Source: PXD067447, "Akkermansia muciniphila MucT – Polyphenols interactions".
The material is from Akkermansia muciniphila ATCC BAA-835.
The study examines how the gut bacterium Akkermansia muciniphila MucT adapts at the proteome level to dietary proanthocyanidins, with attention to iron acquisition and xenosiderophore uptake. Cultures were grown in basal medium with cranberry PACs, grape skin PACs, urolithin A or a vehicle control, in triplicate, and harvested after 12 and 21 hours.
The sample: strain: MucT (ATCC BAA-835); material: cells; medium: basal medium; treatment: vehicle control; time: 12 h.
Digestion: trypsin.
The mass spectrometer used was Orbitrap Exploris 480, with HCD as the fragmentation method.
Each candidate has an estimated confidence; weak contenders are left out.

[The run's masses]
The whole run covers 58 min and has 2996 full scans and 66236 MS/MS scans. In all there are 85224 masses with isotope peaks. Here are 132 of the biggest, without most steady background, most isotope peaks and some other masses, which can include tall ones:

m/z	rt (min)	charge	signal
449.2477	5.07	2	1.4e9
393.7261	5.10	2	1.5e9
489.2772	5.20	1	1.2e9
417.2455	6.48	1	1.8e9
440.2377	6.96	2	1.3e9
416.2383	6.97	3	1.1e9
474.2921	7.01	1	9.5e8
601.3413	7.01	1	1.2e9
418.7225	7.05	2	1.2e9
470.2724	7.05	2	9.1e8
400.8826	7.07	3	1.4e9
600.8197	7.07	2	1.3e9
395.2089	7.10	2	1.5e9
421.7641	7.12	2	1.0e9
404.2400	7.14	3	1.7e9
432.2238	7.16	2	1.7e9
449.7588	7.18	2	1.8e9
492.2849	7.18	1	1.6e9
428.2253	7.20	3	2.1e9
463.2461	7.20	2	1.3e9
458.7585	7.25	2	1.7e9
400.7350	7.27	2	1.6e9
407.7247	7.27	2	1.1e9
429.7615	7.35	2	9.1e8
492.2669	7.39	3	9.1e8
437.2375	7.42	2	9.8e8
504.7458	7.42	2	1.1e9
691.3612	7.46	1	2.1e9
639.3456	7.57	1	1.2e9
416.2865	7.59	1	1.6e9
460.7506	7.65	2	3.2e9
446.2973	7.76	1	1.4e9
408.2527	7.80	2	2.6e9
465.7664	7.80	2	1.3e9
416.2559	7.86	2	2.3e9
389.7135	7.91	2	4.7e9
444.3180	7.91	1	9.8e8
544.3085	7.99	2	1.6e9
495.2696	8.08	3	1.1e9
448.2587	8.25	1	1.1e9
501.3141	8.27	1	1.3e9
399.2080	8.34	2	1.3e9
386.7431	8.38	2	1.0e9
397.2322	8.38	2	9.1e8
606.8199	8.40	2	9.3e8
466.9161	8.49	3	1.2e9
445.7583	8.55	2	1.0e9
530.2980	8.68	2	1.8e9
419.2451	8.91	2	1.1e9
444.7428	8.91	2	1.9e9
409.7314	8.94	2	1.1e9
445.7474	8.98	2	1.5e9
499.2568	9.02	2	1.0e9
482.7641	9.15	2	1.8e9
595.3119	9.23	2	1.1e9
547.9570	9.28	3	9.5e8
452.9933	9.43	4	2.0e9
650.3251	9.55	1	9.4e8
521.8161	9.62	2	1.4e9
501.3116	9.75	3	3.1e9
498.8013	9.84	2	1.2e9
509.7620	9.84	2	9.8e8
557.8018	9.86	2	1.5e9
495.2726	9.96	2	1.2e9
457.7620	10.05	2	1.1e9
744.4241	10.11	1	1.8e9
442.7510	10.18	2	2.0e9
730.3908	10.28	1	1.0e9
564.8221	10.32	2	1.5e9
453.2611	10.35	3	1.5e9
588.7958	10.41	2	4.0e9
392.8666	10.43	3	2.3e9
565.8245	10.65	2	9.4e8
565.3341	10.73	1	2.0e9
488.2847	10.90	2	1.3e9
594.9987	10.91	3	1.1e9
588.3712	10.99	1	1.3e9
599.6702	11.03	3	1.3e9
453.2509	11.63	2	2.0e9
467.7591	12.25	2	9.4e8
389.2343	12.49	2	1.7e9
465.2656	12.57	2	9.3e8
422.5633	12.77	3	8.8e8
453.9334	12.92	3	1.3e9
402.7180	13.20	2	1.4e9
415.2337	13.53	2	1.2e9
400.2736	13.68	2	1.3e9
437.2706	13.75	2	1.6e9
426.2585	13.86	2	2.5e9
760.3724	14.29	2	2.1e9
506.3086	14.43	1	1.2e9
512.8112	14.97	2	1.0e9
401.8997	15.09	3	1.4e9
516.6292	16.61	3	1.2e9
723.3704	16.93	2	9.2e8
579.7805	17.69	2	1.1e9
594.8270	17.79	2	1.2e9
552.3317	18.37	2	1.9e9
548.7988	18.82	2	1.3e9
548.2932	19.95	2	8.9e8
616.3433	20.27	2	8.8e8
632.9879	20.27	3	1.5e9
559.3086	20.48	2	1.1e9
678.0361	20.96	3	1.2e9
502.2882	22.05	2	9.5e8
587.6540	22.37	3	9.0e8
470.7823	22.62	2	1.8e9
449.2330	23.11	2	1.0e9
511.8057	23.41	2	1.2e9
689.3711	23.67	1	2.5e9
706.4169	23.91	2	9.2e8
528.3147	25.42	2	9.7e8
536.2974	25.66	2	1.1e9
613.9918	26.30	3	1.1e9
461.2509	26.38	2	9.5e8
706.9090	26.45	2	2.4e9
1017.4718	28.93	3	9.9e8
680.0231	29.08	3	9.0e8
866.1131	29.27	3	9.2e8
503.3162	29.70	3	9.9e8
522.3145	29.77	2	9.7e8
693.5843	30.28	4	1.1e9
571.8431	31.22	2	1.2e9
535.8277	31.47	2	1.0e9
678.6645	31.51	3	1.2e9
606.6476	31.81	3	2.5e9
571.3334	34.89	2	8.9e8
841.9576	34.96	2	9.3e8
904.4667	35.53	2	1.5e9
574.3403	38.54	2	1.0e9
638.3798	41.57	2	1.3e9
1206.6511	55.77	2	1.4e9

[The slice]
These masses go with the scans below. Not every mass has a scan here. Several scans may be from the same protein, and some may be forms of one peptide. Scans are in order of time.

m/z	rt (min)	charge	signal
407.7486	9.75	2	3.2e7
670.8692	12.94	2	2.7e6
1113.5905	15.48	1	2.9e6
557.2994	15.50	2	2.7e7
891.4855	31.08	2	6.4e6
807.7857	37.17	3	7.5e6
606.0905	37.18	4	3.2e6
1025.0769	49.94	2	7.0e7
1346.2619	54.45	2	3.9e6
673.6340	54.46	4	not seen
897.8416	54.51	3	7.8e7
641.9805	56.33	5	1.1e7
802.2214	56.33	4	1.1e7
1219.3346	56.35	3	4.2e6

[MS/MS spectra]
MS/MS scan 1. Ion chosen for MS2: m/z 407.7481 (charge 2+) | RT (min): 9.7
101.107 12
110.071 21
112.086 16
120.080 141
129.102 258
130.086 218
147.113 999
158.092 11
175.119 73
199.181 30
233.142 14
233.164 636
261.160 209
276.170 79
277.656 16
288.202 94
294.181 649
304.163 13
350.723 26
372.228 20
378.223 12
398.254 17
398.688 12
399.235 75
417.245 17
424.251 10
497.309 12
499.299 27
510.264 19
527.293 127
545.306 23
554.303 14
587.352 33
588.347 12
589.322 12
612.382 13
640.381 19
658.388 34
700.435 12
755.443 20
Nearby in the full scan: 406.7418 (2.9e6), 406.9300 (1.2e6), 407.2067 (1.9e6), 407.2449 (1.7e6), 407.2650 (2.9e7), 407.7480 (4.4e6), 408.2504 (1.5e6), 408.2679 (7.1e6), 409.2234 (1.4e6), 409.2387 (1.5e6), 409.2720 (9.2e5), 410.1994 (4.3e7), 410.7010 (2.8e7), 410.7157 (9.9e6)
Interpretation: RLGAEIR (confidence 90%)
Protein: Acetylornithine and succinylornithine aminotransferase (Amuc_0872, B2UQH0)
Annotation: 527.293 (b5); 288.202 (y2); 399.235 (parent-NH3++); 175.119 (y1); 658.388 (y6); 499.299 (a5); 545.306 (y5); 640.381 (b6); 510.264 (b5-NH3); 398.254 (b4); 417.245 (y3); 112.086 (imm R-NH3); 612.382 (a6); 158.092 (y1-NH3)

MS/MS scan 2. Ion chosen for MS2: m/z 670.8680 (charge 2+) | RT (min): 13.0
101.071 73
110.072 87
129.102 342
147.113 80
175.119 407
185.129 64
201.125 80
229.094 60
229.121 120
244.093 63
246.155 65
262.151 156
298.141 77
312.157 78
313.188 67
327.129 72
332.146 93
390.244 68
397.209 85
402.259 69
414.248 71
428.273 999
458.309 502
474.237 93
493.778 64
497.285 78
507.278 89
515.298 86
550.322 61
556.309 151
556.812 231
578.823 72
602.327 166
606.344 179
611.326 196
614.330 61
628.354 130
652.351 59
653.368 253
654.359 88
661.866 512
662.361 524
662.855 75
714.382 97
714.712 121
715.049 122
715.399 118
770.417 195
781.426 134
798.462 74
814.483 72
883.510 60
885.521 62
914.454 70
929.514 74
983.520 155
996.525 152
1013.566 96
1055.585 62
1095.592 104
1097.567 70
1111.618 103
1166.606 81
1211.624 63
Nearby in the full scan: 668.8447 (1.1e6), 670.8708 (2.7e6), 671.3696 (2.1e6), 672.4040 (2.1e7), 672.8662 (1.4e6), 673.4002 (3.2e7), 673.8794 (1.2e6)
Interpretation: EVVSQGLPERAR (confidence 99%)
Protein: Acetylornithine and succinylornithine aminotransferase (Amuc_0872, B2UQH0)
Annotation: 662.361 (parent-NH3++); 661.866 (parent-H2O++); 175.119 (y1); 556.812 (y10++); 611.326 (y5-NH3); 606.344 (y11++); 996.525 (y9-NH3); 781.426 (y7-NH3); 628.354 (y5); 229.121 (b2); 1095.592 (b10); 1013.566 (y9); 507.278 (y9++); 397.209 (b4-H2O); 1166.606 (b11); 201.125 (a2); 798.462 (y7); 101.071 (imm Q); 402.259 (y3); 246.155 (y2)

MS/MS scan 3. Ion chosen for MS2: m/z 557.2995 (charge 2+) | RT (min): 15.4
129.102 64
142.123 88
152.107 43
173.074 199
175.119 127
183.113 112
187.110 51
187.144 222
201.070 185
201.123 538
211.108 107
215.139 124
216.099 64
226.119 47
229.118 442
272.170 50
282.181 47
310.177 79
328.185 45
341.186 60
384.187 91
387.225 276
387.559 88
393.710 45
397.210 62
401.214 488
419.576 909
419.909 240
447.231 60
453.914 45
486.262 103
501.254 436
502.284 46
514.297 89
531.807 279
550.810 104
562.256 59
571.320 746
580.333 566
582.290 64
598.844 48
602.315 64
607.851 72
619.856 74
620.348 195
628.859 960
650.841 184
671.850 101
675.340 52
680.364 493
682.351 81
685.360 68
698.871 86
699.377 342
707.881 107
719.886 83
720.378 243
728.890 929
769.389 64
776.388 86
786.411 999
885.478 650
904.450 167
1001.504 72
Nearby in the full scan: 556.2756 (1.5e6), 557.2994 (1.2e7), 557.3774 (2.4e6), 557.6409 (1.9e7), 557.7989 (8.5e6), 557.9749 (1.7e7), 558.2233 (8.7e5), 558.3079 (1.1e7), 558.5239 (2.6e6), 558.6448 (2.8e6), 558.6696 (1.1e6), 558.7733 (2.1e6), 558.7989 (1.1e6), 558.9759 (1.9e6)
Against scan 2, the neutral mass is about 227.14 Da lighter. Recurring here: that scan's b2 and y1. Moved by the same mass, divided by the ion's charge: scan 2's y5 to 401.214 (y3 here), y7 to 571.320 (y5 here), y9++ to 393.710 (y7++ here).
Interpretation: EVVSQGLPER (confidence 99%)
Protein: Acetylornithine and succinylornithine aminotransferase (Amuc_0872, B2UQH0)
Annotation: 786.411 (y7); 571.320 (y5); 885.478 (y8); 201.123 (a2); 401.214 (y3); 229.118 (b2); 699.377 (y6); 175.119 (y1); 211.108 (b2-H2O); 384.187 (y3-NH3); 514.297 (y4); 682.351 (y6-NH3); 310.177 (b3-H2O); 582.290 (b6-H2O); 769.389 (y7-NH3); 397.210 (b4-H2O); 341.186 (y6-H2O++); 328.185 (b3); 393.710 (y7++)

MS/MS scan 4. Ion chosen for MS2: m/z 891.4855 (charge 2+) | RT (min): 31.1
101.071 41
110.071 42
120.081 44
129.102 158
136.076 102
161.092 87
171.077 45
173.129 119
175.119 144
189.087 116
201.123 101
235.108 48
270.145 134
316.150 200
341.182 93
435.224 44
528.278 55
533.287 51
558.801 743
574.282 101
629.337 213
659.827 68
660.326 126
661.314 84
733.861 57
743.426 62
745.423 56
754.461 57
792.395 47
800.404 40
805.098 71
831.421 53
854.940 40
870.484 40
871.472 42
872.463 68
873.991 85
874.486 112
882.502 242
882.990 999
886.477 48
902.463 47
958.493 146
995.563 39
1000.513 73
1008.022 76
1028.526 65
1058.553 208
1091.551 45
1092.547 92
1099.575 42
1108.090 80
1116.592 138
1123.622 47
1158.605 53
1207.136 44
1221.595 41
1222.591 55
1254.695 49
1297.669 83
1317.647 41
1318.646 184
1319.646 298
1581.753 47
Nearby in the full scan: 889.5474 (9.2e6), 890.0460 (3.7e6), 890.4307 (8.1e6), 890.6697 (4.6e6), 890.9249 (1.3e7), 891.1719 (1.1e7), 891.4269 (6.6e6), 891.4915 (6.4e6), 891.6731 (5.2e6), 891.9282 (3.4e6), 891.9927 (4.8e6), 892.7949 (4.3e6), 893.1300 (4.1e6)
Interpretation: REIESWNLPVVQGVR (confidence 60%)
Protein: Acetylornithine and succinylornithine aminotransferase (Amuc_0872, B2UQH0), if the peptide is right
Annotation: 175.119 (y1); 1028.526 (b8); 754.461 (y7); 528.278 (b4); 1254.695 (y11); 101.071 (imm Q)
Likely also present: TVDFPEGYEIPSGVNR/2 at m/z 890.43, with 201.123 (b2); 316.150 (b3); 629.337 (y6); 1091.551 (y10); 1317.647 (y12)

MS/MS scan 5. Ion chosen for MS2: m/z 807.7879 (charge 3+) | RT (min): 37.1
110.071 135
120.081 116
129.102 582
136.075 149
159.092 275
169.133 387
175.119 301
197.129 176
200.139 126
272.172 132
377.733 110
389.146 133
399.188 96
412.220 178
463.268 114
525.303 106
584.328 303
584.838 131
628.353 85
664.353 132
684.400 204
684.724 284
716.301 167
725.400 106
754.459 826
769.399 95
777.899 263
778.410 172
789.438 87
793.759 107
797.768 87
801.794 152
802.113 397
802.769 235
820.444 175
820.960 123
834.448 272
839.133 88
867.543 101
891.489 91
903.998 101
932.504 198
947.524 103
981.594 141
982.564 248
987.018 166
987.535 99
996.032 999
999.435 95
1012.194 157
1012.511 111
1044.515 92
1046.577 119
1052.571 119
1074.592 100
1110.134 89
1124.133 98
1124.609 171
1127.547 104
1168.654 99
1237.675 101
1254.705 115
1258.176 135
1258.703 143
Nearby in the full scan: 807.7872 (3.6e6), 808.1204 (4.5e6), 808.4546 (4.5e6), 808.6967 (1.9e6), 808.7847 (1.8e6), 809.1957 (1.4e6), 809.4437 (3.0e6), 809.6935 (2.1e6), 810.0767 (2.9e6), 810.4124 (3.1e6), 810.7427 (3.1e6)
Interpretation: LGAEIRREIESWNLPVVQGVR (confidence 90%)
Protein: Acetylornithine and succinylornithine aminotransferase (Amuc_0872, B2UQH0)
Annotation: 754.459 (y7); 802.113 (parent-NH3+++); 584.328 (b10++); 175.119 (y1); 159.092 (imm W); 834.448 (b14++); 777.899 (b13++); 932.504 (b16++); 801.794 (parent-H2O+++); 981.594 (y9); 1254.705 (y11); 463.268 (b8++); 377.733 (y7++); 867.543 (y8); 1237.675 (b11-NH3); 1074.592 (b19++); 1124.133 (b20++); 769.399 (b13-NH3++); 891.489 (y15++)

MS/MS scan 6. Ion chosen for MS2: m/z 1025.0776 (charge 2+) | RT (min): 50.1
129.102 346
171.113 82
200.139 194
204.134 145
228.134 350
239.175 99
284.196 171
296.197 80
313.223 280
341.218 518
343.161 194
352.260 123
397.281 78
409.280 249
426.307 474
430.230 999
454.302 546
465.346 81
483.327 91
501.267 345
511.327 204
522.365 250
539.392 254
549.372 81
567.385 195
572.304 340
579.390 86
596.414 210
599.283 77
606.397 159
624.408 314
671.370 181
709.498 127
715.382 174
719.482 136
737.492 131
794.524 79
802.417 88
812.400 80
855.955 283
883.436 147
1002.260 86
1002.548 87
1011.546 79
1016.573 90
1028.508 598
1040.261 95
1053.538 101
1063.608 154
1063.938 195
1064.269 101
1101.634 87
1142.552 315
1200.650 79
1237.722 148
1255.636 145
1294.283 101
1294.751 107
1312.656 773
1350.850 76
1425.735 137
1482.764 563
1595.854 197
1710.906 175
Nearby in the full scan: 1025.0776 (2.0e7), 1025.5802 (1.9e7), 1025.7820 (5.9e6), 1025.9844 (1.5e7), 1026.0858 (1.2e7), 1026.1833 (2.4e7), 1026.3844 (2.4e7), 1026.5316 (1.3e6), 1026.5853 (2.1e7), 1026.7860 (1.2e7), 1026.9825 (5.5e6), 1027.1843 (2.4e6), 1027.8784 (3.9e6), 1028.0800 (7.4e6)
Interpretation: GLGLLLGIGLNPEMVAAPEGK (confidence 99%)
Protein: Acetylornithine and succinylornithine aminotransferase (Amuc_0872, B2UQH0)
Annotation: 430.230 (y4); 1312.656 (y13); 1028.508 (y10); 1482.764 (y15); 454.302 (b5); 341.218 (b4); 426.307 (a5); 228.134 (b3); 129.102 (y1-H2O); 501.267 (y5); 572.304 (y6); 1142.552 (y11); 624.408 (b7); 313.223 (a4); 539.392 (a6); 596.414 (a7); 1595.854 (y16); 567.385 (b6); 200.139 (a3); 671.370 (y7); 284.196 (internal-LGL); 606.397 (b7-H2O); 1255.636 (y12); 204.134 (y2); 1425.735 (y14); 719.482 (b8-H2O); 737.492 (b8); 709.498 (a8); 802.417 (y8); 171.113 (b2); 549.372 (b6-H2O); 397.281 (internal-LGLL); 599.283 (internal-PEMVAA)

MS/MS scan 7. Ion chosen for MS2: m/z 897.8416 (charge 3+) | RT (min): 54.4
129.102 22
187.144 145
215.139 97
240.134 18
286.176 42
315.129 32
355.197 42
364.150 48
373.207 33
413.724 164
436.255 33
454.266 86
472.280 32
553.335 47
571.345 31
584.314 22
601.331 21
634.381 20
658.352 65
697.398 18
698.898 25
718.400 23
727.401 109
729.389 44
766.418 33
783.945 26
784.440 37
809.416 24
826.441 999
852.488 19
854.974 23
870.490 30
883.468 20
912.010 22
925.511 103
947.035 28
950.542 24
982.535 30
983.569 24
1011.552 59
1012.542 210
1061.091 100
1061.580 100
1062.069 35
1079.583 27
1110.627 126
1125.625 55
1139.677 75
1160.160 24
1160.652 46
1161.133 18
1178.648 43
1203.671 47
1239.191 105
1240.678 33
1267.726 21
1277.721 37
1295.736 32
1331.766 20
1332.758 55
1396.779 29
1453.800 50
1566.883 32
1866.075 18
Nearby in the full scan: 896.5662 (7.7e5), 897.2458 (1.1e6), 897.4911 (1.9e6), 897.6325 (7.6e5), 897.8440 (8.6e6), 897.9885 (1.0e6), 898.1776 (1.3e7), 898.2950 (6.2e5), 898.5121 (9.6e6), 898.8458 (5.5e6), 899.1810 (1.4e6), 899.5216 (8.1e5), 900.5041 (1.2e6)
Interpretation: TIASVVVEALRQEGLLSVPAGPETVR (confidence 99%)
Protein: Acetylornithine and succinylornithine aminotransferase (Amuc_0872, B2UQH0)
Annotation: 826.441 (y8); 1012.542 (y10); 413.724 (y8++); 187.144 (a2); 1110.627 (y21++); 727.401 (b14++); 1239.191 (y24++); 925.511 (y9); 1061.091 (y20++); 215.139 (b2); 454.266 (b5-H2O); 1139.677 (b11); 658.352 (y6); 1011.552 (y19++); 1125.625 (y11); 1453.800 (b14); 553.335 (b6-H2O); 1203.671 (y23++); 729.389 (y7); 286.176 (b3); 355.197 (b4-H2O); 784.440 (b15++ M+1); 1277.721 (y13-H2O); 373.207 (b4); 1295.736 (y13); 315.129 (internal-QEG); 472.280 (b5); 1566.883 (b15); 571.345 (b6); 870.490 (b9); 1396.779 (b13); 947.035 (y18++); 783.945 (b15++); 698.898 (b13++); 1160.160 (y22++); 983.569 (b10); 809.416 (y8-NH3); 718.400 (b14-H2O++); 854.974 (y16++); 601.331 (y5); 1267.726 (b12); 852.488 (b9-H2O); 1866.075 (b18)

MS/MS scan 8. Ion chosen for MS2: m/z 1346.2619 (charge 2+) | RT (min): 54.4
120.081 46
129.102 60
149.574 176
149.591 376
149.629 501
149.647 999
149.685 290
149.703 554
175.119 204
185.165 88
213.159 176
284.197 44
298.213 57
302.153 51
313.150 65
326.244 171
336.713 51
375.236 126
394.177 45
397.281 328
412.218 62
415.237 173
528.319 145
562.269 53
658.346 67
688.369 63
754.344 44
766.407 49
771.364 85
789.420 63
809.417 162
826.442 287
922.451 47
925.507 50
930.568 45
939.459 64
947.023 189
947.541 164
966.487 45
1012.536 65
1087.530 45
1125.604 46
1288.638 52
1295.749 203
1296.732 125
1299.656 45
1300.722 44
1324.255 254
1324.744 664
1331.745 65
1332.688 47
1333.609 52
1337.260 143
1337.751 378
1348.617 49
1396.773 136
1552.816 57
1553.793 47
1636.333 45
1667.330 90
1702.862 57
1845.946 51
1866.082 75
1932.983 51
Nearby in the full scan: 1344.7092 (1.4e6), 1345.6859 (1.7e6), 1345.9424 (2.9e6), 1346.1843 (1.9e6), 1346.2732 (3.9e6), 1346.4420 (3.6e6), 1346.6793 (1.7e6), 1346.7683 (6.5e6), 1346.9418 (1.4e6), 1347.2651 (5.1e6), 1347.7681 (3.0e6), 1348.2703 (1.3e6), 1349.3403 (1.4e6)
The same neutral mass as scan 7, in a different charge state and at about the same time. Shared peaks include scan 7's b18, y6, y8, y9, y10, y11, y13 and y18++.
Interpretation: TIASVVVEALRQEGLLSVPAGPETVR (confidence 90%)
Protein: Acetylornithine and succinylornithine aminotransferase (Amuc_0872, B2UQH0)
Annotation: 1337.751 (parent-NH3++); 826.442 (y8); 175.119 (y1); 1295.749 (y13); 947.023 (y18++); 809.417 (y8-NH3); 1337.260 (parent-H2O++); 1396.773 (b13); 375.236 (y3); 1866.082 (b18); 658.346 (y6); 1012.536 (y10); 298.213 (internal-VVV); 1552.816 (y15); 925.507 (y9); 1125.604 (y11); 284.197 (internal-GLL)

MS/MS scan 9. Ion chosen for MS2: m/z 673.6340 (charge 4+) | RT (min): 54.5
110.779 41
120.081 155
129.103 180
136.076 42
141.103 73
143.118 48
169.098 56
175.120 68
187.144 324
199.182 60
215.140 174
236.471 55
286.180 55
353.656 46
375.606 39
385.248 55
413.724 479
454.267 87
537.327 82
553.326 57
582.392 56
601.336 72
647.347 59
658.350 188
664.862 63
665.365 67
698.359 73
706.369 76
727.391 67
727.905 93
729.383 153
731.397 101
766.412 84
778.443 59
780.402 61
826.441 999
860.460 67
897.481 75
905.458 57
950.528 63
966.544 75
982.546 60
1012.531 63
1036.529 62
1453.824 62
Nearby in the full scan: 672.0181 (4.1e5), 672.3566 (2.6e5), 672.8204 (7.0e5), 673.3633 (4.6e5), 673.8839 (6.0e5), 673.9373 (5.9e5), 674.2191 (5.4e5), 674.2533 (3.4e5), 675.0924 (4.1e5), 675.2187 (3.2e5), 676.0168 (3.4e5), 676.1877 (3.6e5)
The same neutral mass as scan 8, at another charge and at about the same time. Recurring here: that scan's y1, y6, y8 and y10.
Interpretation: TIASVVVEALRQEGLLSVPAGPETVR (confidence 90%)
Protein: Acetylornithine and succinylornithine aminotransferase (Amuc_0872, B2UQH0)
Annotation: 826.441 (y8); 413.724 (y8++); 187.144 (a2); 658.350 (y6); 215.140 (b2); 729.383 (y7); 454.267 (b5-H2O); 141.103 (internal-PA-CO); 601.336 (y5); 175.120 (y1); 727.391 (b14++); 1012.531 (y10); 1453.824 (b14); 553.326 (b6-H2O); 169.098 (internal-PA); 286.180 (b3)

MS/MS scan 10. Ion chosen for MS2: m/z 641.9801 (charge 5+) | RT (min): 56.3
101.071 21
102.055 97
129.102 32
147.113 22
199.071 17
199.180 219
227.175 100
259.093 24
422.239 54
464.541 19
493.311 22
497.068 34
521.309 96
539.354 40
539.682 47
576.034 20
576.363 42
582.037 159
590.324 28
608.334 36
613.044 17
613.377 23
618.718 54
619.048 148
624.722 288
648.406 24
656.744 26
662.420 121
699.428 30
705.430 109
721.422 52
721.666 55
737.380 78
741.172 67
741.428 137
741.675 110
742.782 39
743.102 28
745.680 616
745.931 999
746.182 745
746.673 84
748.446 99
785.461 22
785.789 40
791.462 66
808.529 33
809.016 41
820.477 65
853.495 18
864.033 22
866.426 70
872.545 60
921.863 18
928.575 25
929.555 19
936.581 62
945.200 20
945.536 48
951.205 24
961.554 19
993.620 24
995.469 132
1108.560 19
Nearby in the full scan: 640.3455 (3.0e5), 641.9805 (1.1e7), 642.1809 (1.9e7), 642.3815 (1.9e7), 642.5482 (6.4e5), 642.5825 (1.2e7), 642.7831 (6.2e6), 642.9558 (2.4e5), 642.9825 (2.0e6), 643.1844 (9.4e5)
Interpretation: LLPPLNVSEEEIQQALAIIRRVLKTYAK (confidence 90%)
Protein: Acetylornithine and succinylornithine aminotransferase (Amuc_0872, B2UQH0)
Annotation: 624.722 (y16+++); 199.180 (a2); 582.037 (y15+++); 662.420 (y17+++); 705.430 (y18+++); 227.175 (b2); 748.446 (y19+++); 102.055 (imm E); 521.309 (internal-PPLNV); 791.462 (y20+++); 820.477 (y21+++); 936.581 (y16++); 872.545 (y15++); 422.239 (internal-PPLN); 945.536 (b9-H2O); 539.354 (y14+++); 808.529 (y14++); 129.102 (y1-H2O); 648.406 (b6); 147.113 (y1); 864.033 (y15-NH3++); 101.071 (imm Q); 961.554 (y25+++); 853.495 (y22+++)

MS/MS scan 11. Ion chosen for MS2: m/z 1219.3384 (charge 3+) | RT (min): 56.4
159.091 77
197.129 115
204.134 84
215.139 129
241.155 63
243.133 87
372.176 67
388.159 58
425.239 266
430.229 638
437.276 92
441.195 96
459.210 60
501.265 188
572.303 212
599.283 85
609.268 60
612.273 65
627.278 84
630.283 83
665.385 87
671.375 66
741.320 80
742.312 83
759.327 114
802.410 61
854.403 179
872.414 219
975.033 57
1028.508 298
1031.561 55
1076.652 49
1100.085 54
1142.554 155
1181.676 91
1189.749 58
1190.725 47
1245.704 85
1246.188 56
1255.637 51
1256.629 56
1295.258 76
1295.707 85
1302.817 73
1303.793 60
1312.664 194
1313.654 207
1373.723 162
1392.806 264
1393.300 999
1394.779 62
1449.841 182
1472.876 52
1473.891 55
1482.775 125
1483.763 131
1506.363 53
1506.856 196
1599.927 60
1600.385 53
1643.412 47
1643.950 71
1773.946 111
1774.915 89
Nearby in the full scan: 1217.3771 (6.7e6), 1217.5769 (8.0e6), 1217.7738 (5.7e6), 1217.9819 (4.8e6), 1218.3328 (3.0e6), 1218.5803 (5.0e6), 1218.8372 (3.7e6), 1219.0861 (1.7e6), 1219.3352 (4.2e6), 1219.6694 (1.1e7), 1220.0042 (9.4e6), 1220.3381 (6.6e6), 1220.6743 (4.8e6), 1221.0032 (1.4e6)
Relative to scan 6, the neutral mass is about 1606.85 Da heavier. The peaks in common include that scan's y6, y7, y8, y10, y11, y12, y13 and y15.
Interpretation: EIESWNLPVVQGVRGLGLLLGIGLNPEMVAAPEGK (confidence 99%)
Protein: Acetylornithine and succinylornithine aminotransferase (Amuc_0872, B2UQH0)
Annotation: 430.229 (y4); 1028.508 (y10); 1392.806 (y28++); 872.414 (b7); 572.303 (y6); 1312.664 (y13); 501.265 (y5); 854.403 (b7-H2O); 1142.554 (y11); 215.139 (a2); 1482.775 (y15); 197.129 (internal-PV); 759.327 (b6); 441.195 (b4-H2O); 243.133 (b2); 599.283 (internal-PEMVAA); 627.278 (b5-H2O); 204.134 (y2); 742.312 (b6-NH3); 741.320 (b6-H2O); 159.091 (imm W); 372.176 (b3); 671.375 (y7); 802.410 (y8); 459.210 (b4); 388.159 (internal-SWN); 1256.629 (y12 M+1); 1506.363 (y30++); 1255.637 (y12)

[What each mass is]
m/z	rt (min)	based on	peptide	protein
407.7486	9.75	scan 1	RLGAEIR	Acetylornithine and succinylornithine aminotransferase (B2UQH0)
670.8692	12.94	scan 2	EVVSQGLPERAR	Acetylornithine and succinylornithine aminotransferase (B2UQH0)
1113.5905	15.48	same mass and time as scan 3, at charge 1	EVVSQGLPER	Acetylornithine and succinylornithine aminotransferase (B2UQH0)
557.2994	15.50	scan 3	EVVSQGLPER	Acetylornithine and succinylornithine aminotransferase (B2UQH0)
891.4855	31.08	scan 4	REIESWNLPVVQGVR (uncertain)	Acetylornithine and succinylornithine aminotransferase (B2UQH0), if the peptide is right
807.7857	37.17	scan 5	LGAEIRREIESWNLPVVQGVR	Acetylornithine and succinylornithine aminotransferase (B2UQH0)
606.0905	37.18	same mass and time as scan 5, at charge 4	LGAEIRREIESWNLPVVQGVR	Acetylornithine and succinylornithine aminotransferase (B2UQH0)
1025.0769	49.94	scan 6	GLGLLLGIGLNPEMVAAPEGK	Acetylornithine and succinylornithine aminotransferase (B2UQH0)
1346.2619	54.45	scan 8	TIASVVVEALRQEGLLSVPAGPETVR	Acetylornithine and succinylornithine aminotransferase (B2UQH0)
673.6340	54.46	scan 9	TIASVVVEALRQEGLLSVPAGPETVR	Acetylornithine and succinylornithine aminotransferase (B2UQH0)
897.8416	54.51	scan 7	TIASVVVEALRQEGLLSVPAGPETVR	Acetylornithine and succinylornithine aminotransferase (B2UQH0)
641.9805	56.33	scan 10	LLPPLNVSEEEIQQALAIIRRVLKTYAK	Acetylornithine and succinylornithine aminotransferase (B2UQH0)
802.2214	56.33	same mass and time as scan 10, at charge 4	LLPPLNVSEEEIQQALAIIRRVLKTYAK	Acetylornithine and succinylornithine aminotransferase (B2UQH0)
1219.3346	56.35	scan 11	EIESWNLPVVQGVRGLGLLLGIGLNPEMVAAPEGK	Acetylornithine and succinylornithine aminotransferase (B2UQH0)

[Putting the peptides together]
- Scans 1, 2, 3, 5, 6, 7, 8, 9, 10 and 11: 8 peptides of Acetylornithine and succinylornithine aminotransferase (Amuc_0872, B2UQH0). These scans cover residues 310-418 of its 418 residues. Scan 4 may belong here too.